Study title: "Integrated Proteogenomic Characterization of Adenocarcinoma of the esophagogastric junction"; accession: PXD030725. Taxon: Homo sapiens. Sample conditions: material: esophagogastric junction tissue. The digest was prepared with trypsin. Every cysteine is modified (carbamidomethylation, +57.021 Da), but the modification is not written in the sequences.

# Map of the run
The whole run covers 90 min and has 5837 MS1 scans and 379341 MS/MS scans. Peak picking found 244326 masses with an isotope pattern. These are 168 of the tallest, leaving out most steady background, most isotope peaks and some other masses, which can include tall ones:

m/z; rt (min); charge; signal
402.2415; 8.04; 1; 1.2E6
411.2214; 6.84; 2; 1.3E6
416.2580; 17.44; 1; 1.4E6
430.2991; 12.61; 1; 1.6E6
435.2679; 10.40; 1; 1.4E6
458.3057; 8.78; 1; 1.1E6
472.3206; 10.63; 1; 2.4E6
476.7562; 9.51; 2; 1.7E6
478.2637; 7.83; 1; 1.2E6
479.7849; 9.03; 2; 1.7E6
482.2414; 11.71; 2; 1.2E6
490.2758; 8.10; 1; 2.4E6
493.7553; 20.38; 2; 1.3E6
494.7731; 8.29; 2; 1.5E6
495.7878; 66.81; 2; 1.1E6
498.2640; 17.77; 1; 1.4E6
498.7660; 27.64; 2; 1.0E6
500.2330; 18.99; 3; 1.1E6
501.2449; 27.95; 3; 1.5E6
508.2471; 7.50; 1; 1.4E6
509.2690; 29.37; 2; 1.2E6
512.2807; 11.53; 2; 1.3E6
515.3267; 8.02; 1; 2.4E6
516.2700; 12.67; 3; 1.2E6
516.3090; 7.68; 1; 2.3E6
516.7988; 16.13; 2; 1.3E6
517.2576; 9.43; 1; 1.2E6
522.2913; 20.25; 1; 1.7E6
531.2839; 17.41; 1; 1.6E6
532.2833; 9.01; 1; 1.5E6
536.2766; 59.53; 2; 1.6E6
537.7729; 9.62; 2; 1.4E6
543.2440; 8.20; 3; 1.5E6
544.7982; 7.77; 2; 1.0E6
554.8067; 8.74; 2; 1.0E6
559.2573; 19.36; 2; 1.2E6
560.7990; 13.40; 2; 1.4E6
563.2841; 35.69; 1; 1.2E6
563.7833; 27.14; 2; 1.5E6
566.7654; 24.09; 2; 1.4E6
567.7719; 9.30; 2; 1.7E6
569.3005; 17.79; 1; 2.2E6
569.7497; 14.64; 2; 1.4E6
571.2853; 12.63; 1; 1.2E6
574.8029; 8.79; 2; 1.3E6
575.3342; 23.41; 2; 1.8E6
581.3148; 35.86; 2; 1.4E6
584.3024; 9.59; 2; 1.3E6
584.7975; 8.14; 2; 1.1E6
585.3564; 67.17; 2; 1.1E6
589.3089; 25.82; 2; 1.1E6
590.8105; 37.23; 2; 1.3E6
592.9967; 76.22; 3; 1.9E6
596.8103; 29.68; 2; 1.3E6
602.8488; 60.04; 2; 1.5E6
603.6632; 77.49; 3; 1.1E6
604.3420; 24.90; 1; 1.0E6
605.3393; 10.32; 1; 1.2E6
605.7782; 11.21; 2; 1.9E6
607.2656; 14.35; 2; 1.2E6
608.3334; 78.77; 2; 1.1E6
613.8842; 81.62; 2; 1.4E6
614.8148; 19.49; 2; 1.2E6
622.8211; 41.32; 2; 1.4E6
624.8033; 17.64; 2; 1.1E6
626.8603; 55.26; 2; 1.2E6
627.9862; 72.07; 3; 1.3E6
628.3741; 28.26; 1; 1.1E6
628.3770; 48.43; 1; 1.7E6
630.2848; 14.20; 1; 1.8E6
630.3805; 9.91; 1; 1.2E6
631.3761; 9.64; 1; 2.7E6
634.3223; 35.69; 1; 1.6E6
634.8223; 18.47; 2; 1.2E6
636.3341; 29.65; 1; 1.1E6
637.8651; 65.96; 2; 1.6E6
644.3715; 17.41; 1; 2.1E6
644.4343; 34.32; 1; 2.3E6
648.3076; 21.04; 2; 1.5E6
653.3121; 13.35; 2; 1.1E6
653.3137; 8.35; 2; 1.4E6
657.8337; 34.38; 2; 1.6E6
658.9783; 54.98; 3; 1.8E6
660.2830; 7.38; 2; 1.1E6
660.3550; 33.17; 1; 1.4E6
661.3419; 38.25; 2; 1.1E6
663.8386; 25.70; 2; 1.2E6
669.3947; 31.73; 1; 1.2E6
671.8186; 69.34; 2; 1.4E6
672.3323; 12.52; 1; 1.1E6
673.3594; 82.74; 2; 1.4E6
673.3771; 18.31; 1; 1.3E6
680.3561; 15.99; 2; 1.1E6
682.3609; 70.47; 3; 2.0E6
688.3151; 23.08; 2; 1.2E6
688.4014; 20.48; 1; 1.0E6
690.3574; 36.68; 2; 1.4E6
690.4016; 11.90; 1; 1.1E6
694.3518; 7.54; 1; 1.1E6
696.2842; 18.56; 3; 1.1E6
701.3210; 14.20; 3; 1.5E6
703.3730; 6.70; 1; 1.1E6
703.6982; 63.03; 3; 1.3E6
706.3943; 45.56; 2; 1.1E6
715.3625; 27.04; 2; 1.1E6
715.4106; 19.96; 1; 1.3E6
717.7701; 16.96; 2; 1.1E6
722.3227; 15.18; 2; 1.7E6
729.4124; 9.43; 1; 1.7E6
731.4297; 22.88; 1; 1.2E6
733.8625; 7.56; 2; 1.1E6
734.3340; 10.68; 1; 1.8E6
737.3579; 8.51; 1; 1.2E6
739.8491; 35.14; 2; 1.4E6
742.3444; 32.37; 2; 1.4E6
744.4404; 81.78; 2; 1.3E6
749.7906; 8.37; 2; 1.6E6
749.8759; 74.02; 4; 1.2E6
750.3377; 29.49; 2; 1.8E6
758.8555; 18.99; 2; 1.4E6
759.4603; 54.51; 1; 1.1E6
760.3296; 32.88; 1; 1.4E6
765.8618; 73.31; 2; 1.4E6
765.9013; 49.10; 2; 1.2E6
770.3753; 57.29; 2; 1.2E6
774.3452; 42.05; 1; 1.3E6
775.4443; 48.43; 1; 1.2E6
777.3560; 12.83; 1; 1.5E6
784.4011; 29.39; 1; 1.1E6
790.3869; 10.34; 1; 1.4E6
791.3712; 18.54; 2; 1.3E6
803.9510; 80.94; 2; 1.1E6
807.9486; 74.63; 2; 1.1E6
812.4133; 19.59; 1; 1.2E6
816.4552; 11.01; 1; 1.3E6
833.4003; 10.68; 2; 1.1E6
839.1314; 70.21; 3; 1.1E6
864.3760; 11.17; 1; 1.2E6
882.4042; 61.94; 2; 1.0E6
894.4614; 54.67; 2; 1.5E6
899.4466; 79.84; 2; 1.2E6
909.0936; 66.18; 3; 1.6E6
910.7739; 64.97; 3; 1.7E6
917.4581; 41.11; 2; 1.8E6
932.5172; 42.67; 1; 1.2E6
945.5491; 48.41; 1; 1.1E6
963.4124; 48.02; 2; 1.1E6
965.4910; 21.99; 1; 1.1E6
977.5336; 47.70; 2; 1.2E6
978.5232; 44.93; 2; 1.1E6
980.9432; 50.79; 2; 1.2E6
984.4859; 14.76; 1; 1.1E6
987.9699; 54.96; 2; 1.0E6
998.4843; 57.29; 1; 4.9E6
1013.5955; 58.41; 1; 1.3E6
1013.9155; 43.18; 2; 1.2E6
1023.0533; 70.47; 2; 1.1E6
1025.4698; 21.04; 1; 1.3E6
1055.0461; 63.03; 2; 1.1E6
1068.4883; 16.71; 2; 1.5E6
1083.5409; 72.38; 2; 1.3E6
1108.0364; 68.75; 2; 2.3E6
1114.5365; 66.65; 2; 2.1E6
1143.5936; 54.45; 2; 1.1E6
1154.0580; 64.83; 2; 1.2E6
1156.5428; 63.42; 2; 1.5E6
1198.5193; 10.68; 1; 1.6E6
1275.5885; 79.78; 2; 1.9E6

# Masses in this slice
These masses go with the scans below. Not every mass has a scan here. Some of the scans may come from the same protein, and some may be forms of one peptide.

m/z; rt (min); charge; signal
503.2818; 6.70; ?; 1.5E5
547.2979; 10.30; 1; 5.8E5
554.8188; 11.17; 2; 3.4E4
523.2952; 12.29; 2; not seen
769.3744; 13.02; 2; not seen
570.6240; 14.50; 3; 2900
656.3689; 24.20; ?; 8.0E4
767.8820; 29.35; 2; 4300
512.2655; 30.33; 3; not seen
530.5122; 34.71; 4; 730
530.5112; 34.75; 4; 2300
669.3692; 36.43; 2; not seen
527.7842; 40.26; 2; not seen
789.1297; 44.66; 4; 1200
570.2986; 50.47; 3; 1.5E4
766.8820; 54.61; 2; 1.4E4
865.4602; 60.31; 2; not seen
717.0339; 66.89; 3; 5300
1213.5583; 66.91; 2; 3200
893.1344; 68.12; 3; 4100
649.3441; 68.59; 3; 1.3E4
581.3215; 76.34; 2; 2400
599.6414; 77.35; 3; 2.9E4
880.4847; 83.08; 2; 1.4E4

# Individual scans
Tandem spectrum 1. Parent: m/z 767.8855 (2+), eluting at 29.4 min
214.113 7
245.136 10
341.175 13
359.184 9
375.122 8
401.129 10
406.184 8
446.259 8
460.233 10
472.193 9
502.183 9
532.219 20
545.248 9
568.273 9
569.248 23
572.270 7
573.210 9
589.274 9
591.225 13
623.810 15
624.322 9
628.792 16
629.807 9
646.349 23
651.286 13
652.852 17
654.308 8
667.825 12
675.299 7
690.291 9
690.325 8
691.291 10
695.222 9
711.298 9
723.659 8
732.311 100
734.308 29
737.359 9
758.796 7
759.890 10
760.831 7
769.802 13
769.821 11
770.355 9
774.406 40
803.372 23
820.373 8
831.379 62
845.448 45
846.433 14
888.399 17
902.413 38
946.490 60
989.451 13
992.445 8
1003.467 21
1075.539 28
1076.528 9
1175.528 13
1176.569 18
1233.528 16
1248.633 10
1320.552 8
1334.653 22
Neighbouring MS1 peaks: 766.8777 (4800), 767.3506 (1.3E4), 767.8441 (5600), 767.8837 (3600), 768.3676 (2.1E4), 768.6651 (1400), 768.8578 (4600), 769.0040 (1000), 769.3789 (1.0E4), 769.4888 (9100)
Peak identities:
y6 646.35
y7 774.41
y8 845.45
y9 946.49
y10 1075.54
y11 1176.57
y12++ 624.32
y13 1334.65
y13++ 667.83
b4 359.18
b5 460.23
b6 589.27
b7 690.33
b4-H2O 341.18
Peptide call: SISATETAQEATLGR
How sure: 99%
Lower-ranked matches: none found

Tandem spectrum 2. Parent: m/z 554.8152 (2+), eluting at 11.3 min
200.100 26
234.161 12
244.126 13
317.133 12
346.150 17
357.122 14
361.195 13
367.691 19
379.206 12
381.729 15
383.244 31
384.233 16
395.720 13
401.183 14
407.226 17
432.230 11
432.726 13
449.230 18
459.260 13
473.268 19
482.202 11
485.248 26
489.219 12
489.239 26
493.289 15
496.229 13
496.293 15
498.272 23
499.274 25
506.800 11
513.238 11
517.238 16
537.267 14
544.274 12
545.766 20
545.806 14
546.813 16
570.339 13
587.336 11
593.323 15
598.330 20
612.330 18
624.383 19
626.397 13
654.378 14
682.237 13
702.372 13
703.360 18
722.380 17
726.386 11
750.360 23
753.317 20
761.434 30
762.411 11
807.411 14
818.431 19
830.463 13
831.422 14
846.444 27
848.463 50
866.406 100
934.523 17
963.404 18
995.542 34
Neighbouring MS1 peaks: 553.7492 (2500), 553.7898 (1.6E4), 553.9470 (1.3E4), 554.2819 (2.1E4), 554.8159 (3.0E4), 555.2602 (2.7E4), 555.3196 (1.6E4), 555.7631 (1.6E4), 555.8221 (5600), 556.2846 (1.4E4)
Peak identities:
y3 383.24
y5 624.38
y6 761.43
y7 848.46
y8 995.54
y8++ 498.27
b4 485.25
b5 598.33
b6 726.39
b7++ 432.23
y4-H2O 493.29
y7-H2O 830.46
a5 570.34
parent-H2O++ 545.81
int. HLQ 379.21
Peptide call: IFSHLQHVK
How sure: 99%
Lower-ranked matches: none found

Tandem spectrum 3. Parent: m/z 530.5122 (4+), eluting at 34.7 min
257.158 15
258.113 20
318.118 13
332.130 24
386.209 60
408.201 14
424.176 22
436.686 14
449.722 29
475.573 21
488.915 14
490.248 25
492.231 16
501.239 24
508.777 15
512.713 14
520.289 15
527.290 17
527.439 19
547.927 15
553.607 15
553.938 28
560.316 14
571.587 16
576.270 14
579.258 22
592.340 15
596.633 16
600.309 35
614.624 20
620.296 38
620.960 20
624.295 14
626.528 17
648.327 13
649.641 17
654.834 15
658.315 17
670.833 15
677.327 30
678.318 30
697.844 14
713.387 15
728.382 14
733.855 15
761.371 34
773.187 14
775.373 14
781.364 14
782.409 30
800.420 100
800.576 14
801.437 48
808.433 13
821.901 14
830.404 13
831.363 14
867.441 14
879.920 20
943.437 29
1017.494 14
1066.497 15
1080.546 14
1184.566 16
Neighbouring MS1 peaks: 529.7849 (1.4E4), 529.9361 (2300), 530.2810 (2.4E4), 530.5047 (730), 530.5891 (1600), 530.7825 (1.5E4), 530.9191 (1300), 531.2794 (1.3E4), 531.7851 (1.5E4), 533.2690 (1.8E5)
Peak identities:
y6 677.33
y8 943.44
y13+++ 488.92
y14++ 761.37
y15+++ 553.61
y16+++ 596.63
y17+++ 620.30
b18+++ 658.32
y15+++ isotope 553.94
Peptide call: FIAEHGASHLLEHVGQMDK
How sure: 90%
Lower-ranked matches: none found

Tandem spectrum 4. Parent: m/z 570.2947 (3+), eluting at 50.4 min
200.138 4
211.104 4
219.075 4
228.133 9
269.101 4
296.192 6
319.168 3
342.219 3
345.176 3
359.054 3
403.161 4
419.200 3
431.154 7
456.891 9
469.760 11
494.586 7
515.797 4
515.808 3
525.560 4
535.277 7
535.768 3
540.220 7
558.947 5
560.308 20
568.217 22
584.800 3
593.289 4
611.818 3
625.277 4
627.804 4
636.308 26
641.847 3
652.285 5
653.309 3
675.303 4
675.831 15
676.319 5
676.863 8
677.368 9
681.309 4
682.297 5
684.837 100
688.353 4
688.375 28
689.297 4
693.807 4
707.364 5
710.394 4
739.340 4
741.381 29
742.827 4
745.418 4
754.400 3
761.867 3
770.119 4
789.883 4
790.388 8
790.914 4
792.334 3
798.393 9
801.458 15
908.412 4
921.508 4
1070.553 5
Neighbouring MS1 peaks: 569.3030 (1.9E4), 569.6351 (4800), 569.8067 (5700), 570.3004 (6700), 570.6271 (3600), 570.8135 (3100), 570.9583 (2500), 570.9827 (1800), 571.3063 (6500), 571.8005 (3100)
Peak identities:
y5 560.31
y6 688.38
y7 801.46
y8++ 469.76
y9++ 535.28
y11++ 636.31
y12++ 684.84
y12+++ 456.89
y13++ 741.38
y13+++ 494.59
y14++ 798.39
b2 228.13
b8 908.41
y8-NH3 921.51
y11-NH3++ 627.80
y12-H2O++ 675.83
y12-NH3++ 676.32
y14-NH3++ 789.88
b2-NH3 211.10
a2 200.14
int. PSDM 431.15
int. PSDMH 568.22
y14-NH3++ isotope 790.39
Peptide call: LNLPSDMHIQGLQSR
How sure: 99%
Lower-ranked matches: none found

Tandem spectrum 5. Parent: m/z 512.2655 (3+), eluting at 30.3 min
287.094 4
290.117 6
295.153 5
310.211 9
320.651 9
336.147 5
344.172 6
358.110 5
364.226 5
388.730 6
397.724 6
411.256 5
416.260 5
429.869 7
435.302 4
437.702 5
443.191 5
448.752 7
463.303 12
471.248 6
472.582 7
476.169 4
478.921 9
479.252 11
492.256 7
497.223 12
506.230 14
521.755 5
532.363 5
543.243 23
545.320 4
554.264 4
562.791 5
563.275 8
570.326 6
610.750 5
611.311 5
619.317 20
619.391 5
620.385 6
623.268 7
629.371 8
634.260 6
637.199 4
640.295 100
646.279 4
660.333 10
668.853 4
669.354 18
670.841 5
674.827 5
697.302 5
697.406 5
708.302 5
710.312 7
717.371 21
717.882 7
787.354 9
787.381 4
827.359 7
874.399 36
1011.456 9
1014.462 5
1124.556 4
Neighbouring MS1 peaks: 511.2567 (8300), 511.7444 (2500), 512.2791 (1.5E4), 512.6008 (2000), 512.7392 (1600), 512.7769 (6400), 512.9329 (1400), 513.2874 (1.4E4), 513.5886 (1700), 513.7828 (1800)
Peak identities:
y4 543.24
y5 640.30
y5++ 320.65
y6 787.35
y7 874.40
y7++ 437.70
y8 1011.46
y8++ 506.23
y9 1124.56
y10++ 619.32
y11++ 668.85
y12++ 717.37
b4 411.26
y2-NH3 295.15
y5-NH3 623.27
y8-H2O++ 497.22
y9-NH3++ 554.26
y11-NH3++ 660.33
int. PVL 310.21
int. VLIH 463.30
Peptide call: TPVLIHSFPACHR
How sure: 99%
Lower-ranked matches: none found

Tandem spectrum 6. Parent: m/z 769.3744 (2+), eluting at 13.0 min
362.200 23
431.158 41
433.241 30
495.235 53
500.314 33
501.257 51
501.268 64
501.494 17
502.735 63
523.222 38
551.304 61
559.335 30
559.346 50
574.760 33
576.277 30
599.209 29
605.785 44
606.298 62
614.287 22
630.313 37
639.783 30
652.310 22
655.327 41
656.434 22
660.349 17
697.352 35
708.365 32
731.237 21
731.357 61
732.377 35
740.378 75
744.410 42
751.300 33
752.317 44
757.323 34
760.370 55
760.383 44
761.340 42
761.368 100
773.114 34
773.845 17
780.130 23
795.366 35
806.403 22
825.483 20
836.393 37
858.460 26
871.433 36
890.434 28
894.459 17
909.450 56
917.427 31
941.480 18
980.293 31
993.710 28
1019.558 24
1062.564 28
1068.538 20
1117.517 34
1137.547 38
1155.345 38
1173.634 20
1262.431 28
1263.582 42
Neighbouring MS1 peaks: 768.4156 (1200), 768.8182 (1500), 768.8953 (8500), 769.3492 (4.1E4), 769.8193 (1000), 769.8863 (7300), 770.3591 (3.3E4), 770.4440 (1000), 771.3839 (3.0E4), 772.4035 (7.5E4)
Peak identities:
y3 362.20
y4 433.24
y7 795.37
b5 501.27
b6 630.31
b9++ 502.74
b12 1263.58
y8-H2O 890.43
parent-H2O++ 760.37
Peptide call: KGDTVELTCTASQK
How sure: 99%
Lower-ranked matches: none found

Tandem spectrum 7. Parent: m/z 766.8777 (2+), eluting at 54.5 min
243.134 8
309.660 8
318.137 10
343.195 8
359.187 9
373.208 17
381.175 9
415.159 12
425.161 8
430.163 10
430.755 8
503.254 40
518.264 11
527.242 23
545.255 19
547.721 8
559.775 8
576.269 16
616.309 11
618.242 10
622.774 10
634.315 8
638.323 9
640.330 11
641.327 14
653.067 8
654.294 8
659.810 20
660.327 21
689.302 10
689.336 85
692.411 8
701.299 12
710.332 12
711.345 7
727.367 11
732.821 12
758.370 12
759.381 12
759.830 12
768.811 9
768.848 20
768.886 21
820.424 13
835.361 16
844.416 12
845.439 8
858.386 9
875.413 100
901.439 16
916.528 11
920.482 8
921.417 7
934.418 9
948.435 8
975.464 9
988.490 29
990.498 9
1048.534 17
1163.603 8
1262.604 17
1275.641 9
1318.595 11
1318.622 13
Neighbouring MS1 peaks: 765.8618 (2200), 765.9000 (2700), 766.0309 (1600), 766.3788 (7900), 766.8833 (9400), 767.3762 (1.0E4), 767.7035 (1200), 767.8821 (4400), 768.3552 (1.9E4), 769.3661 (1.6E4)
Peak identities:
y4 503.25
y5 689.34
y6 875.41
y7 988.49
y11 1318.62
y11++ 659.81
y12++ 710.33
b4 359.19
b6 545.26
b8 844.42
y6-NH3 858.39
b6-H2O 527.24
b7-H2O 640.33
parent-NH3++ 758.37
int. EL 243.13
Peptide call: LTGSGELWWQAER
How sure: 99%
Lower-ranked matches: none found

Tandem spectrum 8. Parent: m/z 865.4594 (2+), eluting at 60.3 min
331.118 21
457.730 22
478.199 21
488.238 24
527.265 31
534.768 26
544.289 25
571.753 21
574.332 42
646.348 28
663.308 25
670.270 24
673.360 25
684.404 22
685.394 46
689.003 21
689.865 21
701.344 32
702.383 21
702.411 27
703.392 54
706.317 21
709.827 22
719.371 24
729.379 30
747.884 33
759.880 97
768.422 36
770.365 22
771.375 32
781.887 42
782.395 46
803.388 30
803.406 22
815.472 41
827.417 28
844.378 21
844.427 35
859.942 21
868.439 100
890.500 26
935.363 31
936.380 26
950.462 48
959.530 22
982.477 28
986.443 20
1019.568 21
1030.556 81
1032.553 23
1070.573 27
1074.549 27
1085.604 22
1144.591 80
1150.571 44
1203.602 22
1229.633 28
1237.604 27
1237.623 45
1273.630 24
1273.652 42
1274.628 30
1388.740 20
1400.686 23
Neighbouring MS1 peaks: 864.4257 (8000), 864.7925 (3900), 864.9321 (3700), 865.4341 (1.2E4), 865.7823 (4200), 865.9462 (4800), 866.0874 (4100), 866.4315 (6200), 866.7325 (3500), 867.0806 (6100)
Peak identities:
y5 574.33
y6 702.38
y7 815.47
y9 959.53
y10 1074.55
y11 1203.60
y12 1274.63
b8 771.38
y14-H2O 1400.69
y14-NH3++ 701.34
Peptide call: VLVSGAEDGSLQGWALK
How sure: 90%
Lower-ranked matches: none found

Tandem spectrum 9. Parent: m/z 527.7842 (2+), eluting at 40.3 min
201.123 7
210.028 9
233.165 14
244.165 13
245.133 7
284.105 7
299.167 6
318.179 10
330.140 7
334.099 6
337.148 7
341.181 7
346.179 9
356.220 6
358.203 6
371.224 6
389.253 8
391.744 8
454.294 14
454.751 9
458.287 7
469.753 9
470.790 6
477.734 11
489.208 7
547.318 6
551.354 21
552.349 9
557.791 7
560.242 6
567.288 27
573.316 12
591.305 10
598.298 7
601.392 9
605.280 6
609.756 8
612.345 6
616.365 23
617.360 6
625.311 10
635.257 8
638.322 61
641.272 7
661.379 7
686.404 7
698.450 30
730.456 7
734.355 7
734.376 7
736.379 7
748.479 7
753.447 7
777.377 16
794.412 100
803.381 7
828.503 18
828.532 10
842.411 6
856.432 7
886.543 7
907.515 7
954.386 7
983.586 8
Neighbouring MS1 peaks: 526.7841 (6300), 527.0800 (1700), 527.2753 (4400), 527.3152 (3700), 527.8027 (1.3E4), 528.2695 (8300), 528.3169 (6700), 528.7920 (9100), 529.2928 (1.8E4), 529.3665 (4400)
Peak identities:
y5 638.32
y7 794.41
y8 907.52
b3 318.18
y7-NH3 777.38
a2 233.17
Peptide call: FLGVYDKGR
How sure: 50%
Lower-ranked matches: none found

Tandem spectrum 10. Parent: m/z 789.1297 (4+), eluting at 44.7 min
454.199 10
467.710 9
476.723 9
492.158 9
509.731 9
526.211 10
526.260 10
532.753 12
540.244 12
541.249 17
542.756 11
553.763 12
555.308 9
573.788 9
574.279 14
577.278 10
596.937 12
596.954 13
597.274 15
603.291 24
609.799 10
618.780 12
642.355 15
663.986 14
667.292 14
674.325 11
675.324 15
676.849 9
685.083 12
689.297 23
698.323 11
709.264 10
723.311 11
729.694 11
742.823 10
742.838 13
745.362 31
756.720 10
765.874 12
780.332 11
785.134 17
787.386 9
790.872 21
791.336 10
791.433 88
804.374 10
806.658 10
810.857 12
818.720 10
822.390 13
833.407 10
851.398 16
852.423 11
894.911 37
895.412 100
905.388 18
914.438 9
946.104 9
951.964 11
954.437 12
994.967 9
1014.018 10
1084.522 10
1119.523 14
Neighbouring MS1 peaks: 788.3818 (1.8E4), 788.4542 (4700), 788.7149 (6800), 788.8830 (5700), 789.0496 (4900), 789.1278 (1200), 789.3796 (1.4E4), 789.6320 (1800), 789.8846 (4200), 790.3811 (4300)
Peak identities:
y5 603.29
y6 674.33
y7 745.36
y8 905.39
y15++ 810.86
y17++ 894.91
y17+++ 596.95
y19++ 994.97
b6 723.31
b7 822.39
b9++ 532.75
b7-H2O 804.37
b8-NH3++ 467.71
b10-H2O++ 574.28
Peptide call: VWDHQGVELTSIPAHSGPISHCAAAMEPR
How sure: 90%
Lower-ranked matches: none found

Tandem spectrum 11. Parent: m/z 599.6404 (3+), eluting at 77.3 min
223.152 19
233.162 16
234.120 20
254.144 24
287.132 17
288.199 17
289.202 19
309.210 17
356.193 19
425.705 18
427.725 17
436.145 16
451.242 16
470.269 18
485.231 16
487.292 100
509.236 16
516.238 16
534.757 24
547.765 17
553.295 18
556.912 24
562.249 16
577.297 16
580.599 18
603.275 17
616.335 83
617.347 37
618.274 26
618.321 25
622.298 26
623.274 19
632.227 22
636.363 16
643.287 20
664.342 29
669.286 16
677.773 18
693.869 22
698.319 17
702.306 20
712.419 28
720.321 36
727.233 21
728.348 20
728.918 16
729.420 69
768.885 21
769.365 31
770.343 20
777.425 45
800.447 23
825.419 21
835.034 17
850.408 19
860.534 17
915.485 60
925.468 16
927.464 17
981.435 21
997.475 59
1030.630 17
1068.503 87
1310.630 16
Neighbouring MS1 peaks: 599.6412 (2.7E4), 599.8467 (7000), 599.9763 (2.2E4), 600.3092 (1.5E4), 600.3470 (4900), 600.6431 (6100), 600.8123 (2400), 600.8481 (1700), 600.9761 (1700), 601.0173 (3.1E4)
Peak identities:
y2 288.20
y4 487.29
y5 616.34
y6 729.42
y7 800.45
y8 915.49
y14++ 768.89
y15++ 825.42
b6 698.32
b7 769.37
b9 997.48
b10 1068.50
b10++ 534.76
b12 1310.63
y4-NH3 470.27
a2 233.16
Peptide call: FLNAHDAIDALEAQLR
How sure: 99%
Lower-ranked matches: none found

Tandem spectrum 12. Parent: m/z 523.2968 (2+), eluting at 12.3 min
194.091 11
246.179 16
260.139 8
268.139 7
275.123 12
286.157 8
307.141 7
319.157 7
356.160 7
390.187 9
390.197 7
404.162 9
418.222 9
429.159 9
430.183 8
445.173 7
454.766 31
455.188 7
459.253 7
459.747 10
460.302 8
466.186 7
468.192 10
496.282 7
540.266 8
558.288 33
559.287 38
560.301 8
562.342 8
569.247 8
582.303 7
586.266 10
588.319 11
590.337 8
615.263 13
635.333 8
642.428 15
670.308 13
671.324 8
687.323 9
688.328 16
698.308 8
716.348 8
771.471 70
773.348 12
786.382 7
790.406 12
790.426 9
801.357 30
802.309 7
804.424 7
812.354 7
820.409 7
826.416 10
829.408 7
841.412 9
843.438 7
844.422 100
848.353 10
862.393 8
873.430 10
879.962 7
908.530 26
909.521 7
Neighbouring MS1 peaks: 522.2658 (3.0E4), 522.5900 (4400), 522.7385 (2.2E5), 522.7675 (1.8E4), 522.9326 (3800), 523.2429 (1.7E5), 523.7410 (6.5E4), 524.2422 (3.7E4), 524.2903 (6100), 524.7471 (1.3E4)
Peak identities:
y5 642.43
y6 771.47
y7 908.53
y7++ 454.77
b2 275.12
b3 404.16
y2-NH3 286.16
Peptide call: HHELILQR
How sure: 90%
Lower-ranked matches: none found

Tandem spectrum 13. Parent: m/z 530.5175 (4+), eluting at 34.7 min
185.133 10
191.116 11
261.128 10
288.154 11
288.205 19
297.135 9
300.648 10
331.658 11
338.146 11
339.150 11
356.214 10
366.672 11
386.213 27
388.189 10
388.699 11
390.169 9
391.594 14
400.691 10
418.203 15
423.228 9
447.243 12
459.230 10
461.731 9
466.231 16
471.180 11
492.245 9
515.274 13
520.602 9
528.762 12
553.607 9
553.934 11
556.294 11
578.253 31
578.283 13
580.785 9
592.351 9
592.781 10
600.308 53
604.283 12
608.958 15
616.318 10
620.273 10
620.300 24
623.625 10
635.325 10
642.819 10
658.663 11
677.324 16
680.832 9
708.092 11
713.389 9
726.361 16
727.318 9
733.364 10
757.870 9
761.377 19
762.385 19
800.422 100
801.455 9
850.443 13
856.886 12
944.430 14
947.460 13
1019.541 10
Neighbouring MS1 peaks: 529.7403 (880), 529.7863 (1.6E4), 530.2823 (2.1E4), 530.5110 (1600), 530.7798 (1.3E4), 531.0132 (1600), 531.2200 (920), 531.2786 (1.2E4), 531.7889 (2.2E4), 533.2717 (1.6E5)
Same precursor as scan 3 and at about the same time. The peaks in common include that scan's y6, y14++, y15+++ and y17+++.
Peak identities:
y4++ 261.13
y5 578.25
y6 677.32
y9++ 528.76
y14++ 761.38
y15+++ 553.61
y17+++ 620.30
b7 726.36
b14-H2O++ 762.39
Peptide call: FIAEHGASHLLEHVGQMDK
How sure: 90%
Lower-ranked matches: none found

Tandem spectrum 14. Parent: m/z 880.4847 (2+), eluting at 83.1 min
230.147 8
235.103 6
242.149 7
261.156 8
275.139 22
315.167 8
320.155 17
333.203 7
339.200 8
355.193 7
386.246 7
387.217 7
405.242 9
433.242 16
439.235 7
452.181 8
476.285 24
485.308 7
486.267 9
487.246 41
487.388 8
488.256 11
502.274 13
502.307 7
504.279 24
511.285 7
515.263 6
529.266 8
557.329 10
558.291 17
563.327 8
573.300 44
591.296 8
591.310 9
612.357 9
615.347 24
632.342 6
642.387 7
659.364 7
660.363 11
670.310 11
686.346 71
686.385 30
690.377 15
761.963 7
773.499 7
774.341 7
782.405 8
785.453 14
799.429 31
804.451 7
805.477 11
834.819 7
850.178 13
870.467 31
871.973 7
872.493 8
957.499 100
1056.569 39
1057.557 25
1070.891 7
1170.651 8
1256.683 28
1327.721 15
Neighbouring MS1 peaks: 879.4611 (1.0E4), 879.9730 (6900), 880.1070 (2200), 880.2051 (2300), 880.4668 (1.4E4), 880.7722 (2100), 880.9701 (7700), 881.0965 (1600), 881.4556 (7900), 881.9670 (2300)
Peak identities:
y5 487.25
y6 558.29
y7 686.35
y8 799.43
y9 870.47
y10 957.50
y11 1056.57
y13 1256.68
y14 1327.72
b3 320.16
b4 433.24
b5 504.28
b6 591.31
y8-NH3 782.41
b5-H2O 486.27
b6-H2O 573.30
b7-H2O 686.39
b8-H2O 785.45
b9-H2O 872.49
a5 476.29
parent-NH3++ 871.97
int. LQ 242.15
Peptide call: TAFLASLVSALQAPDGAK
How sure: 99%
Lower-ranked matches: none found

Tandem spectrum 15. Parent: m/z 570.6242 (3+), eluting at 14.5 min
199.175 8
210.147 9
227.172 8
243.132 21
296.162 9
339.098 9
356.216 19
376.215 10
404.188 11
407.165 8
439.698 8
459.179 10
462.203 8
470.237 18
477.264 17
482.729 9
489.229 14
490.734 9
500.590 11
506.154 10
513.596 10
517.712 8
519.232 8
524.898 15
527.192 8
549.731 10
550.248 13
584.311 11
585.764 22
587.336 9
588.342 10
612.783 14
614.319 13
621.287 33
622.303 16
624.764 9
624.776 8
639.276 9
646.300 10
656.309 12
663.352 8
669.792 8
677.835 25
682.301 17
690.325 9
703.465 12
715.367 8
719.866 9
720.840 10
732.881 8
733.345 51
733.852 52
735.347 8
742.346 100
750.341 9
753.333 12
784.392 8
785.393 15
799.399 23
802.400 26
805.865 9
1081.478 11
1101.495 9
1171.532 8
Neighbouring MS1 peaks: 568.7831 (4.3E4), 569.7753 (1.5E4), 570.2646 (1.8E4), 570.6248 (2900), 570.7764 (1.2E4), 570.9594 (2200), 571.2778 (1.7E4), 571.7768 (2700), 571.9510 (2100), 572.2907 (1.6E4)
Peak identities:
y4 376.22
y5 477.26
y6 614.32
y7 715.37
y8 802.40
y9++ 470.24
y10++ 550.25
y11++ 585.76
y12++ 621.29
y13++ 677.84
y14++ 742.35
b2 227.17
b3 356.22
y8-H2O 784.39
y10-H2O 1081.48
y12-NH3++ 612.78
y14-H2O++ 733.35
int. IE 243.13
y14-H2O++ isotope 733.85
Peptide call: IIEIAACHSTHTSAAK
How sure: 99%
Lower-ranked matches: none found

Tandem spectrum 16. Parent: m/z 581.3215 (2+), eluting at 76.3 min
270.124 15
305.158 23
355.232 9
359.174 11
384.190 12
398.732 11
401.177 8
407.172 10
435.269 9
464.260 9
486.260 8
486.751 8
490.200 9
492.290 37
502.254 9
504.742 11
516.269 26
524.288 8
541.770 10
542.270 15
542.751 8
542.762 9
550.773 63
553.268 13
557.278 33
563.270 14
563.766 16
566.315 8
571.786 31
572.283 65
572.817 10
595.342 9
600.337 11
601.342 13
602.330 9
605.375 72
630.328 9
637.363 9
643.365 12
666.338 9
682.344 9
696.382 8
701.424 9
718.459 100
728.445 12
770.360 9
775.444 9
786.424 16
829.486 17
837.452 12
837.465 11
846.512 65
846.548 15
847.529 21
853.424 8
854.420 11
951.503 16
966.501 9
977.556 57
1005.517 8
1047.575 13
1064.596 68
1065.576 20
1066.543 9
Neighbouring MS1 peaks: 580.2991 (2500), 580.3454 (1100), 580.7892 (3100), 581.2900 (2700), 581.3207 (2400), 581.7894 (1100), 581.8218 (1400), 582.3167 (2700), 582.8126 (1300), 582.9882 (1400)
Peak identities:
y3 435.27
y4 492.29
y5 605.38
y6 718.46
y7 846.51
y8 977.56
y9 1064.60
b5 557.28
y2-NH3 305.16
y7-NH3 829.49
y9-NH3++ 524.29
int. QLL 355.23
Peptide call: PSMQLLGLFR
How sure: 99%
Lower-ranked matches: none found

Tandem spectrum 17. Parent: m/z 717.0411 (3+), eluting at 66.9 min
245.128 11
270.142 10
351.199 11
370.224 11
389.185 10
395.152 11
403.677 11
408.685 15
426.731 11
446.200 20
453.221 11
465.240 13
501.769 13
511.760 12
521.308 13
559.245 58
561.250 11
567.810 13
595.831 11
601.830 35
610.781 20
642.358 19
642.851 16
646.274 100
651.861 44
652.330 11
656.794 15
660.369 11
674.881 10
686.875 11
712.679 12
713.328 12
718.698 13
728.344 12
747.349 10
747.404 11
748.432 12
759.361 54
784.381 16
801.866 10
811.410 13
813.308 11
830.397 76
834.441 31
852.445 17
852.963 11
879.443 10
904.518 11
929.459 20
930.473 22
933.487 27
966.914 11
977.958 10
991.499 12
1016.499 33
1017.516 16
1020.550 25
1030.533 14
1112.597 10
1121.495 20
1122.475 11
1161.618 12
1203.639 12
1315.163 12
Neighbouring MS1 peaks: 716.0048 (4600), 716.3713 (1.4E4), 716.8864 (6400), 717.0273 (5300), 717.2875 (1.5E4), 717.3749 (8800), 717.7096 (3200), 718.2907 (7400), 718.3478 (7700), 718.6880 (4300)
Peak identities:
y5 559.25
y6 646.27
y7 759.36
y8 830.40
y9 929.46
y9++ 465.24
y10 1016.50
b7 652.33
b9 852.45
b9++ 426.73
b11 1020.55
b14++ 660.37
b8-H2O 747.40
b9-H2O 834.44
b11-H2O++ 501.77
b13-H2O++ 601.83
b15-H2O++ 686.88
Peptide call: GHLGSLSLSPALSVALSPDGDR
How sure: 90%
Lower-ranked matches: none found

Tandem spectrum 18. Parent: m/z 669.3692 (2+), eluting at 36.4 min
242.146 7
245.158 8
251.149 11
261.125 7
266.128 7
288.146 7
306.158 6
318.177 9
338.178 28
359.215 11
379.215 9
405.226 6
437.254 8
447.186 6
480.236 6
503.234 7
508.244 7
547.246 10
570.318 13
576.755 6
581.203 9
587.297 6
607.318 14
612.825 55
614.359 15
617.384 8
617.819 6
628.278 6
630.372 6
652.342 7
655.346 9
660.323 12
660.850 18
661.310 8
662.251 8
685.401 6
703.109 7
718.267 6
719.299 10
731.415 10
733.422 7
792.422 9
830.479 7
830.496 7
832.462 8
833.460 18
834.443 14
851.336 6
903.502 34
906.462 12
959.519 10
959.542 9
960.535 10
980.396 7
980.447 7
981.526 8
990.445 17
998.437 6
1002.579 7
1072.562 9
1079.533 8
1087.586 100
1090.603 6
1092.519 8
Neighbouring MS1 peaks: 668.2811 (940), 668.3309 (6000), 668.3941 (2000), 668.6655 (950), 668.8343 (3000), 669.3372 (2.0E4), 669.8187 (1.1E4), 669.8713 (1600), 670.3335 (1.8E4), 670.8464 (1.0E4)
Peak identities:
y2 306.16
y3 405.23
y5 617.38
y6 731.42
y7 830.50
y8 959.54
y9 1087.59
y10++ 612.83
b2 251.15
b4 508.24
b5 607.32
b7 834.44
y2-H2O 288.15
parent-NH3++ 660.85
Peptide call: LHQEVNLVVMR
How sure: 99%
Lower-ranked matches: none found

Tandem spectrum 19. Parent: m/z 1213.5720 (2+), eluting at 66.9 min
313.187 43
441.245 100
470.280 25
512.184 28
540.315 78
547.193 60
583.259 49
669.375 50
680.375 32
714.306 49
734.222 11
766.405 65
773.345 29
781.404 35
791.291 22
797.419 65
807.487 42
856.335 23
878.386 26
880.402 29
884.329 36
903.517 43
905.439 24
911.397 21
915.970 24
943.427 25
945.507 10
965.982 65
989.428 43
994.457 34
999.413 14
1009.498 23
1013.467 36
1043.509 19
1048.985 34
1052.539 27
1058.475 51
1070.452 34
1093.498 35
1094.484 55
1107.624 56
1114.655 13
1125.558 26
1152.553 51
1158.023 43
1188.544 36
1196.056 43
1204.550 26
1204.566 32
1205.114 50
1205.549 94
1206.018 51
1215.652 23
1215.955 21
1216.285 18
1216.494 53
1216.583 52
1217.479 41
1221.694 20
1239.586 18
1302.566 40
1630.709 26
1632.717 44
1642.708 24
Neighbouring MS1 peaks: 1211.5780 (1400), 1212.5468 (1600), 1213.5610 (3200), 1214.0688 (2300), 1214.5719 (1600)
Peak identities:
y7 766.41
y9 1009.50
b3 313.19
b4 441.25
b5 540.32
b7 797.42
b10 1188.54
b14-H2O 1642.71
parent-H2O++ 1204.57
Peptide call: LQAQVQEFDENDGWSLNTFGK
How sure: 90%
Lower-ranked matches: none found

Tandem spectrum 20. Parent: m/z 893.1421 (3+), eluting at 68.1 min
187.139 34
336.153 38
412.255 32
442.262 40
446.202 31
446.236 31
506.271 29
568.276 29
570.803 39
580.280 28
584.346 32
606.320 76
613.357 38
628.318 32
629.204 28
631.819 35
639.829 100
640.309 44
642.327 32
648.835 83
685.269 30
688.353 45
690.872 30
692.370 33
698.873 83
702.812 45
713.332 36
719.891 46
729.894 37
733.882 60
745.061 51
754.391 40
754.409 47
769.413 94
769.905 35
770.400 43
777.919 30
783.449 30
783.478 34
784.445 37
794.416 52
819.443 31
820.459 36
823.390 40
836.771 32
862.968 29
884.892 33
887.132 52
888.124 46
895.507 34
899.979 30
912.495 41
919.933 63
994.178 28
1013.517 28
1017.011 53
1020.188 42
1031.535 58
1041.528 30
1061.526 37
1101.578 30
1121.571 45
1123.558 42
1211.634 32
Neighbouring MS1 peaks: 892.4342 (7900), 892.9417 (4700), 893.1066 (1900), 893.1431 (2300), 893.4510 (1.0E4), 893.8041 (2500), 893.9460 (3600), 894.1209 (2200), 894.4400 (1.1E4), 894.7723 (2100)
Peak identities:
y7 783.45
y8 912.50
y9 1041.53
y10++ 570.80
y11 1211.63
y11++ 606.32
y15++ 770.40
y20++ 1031.54
b4 446.24
b13++ 648.84
b15++ 733.88
b16++ 769.41
y10-NH3 1123.56
b11-NH3 1121.57
b13-H2O++ 639.83
parent-H2O+++ 887.13
Peptide call: LGQFLGHQSAVSAVAAVEEHVVSVSR
How sure: 90%
Lower-ranked matches: none found

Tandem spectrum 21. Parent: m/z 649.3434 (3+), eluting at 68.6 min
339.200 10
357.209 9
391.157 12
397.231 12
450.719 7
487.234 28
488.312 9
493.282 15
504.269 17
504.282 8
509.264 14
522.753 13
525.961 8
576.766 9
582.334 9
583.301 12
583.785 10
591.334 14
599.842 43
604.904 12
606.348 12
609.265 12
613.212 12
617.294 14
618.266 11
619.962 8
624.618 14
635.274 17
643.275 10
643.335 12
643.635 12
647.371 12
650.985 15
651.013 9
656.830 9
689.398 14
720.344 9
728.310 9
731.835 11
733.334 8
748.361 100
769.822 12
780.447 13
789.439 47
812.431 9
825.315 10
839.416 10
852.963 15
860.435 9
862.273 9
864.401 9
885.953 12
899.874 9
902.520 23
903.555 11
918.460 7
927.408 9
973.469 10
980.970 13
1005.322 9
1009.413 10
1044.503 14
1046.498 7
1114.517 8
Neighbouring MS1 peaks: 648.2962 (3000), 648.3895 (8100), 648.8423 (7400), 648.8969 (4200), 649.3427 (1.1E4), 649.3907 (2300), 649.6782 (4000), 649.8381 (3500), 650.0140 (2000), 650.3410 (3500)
Peak identities:
y4 504.28
y7 789.44
y8 902.52
y11++ 599.84
b6 635.27
b7 748.36
b9 973.47
b9++ 487.23
b10 1044.50
b10++ 522.75
y11-NH3++ 591.33
y12-H2O++ 647.37
b13-NH3++ 656.83
parent-H2O+++ 643.34
int. LPQ 339.20
int. ALTA 357.21
Peptide call: EHGPDVLPQALTALEVTR
How sure: 90%
Lower-ranked matches: none found

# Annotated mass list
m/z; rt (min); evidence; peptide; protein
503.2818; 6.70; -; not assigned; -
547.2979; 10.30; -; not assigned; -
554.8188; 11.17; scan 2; IFSHLQHVK; CA12
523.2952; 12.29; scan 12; HHELILQR; TEP1
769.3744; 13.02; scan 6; KGDTVELTCTASQK; CD4
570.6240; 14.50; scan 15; IIEIAACHSTHTSAAK; RCBTB2
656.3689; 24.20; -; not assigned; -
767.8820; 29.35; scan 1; SISATETAQEATLGR; TEP1
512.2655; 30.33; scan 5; TPVLIHSFPACHR; TEP1
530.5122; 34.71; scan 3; FIAEHGASHLLEHVGQMDK; TEP1
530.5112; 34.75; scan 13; FIAEHGASHLLEHVGQMDK; TEP1
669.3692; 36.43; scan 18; LHQEVNLVVMR; CD4
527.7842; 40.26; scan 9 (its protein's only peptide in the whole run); FLGVYDKGR (uncertain); SLFN12L, if the peptide is right (rests on one peptide)
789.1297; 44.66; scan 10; VWDHQGVELTSIPAHSGPISHCAAAMEPR; TEP1
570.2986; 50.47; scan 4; LNLPSDMHIQGLQSR; CA12
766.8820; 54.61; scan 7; LTGSGELWWQAER; CD4
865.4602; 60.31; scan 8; VLVSGAEDGSLQGWALK; TEP1
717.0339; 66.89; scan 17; GHLGSLSLSPALSVALSPDGDR; TEP1
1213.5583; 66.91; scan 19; LQAQVQEFDENDGWSLNTFGK; TEP1
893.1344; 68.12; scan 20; LGQFLGHQSAVSAVAAVEEHVVSVSR; TEP1
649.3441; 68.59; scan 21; EHGPDVLPQALTALEVTR; TEP1
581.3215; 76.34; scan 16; PSMQLLGLFR; TEP1
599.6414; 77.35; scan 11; FLNAHDAIDALEAQLR; TEP1
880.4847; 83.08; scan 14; TAFLASLVSALQAPDGAK; TEP1

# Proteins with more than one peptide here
- Scans 1, 3, 5, 8, 10, 11, 12, 13, 14, 16, 17, 19, 20 and 21: 13 peptides of Telomerase protein component 1 (TEP1, Q99973). These scans cover residues 177-191, 542-549, 566-581, 747-767, 843-861, 1175-1192, 1406-1423, 1920-1941, 1982-1998, 2095-2107, 2141-2166, 2172-2200 and 2583-2592 of its 2627 residues.
- Scans 2 and 4: 2 peptides of Carbonic anhydrase 12 (CA12, O43570). These scans cover residues 98-112 and 186-194 of its 354 residues.
- Scans 6, 7 and 18: 3 peptides of T-cell surface glycoprotein CD4 (CD4, P01730). These scans cover residues 33-46, 232-244 and 308-318 of its 458 residues.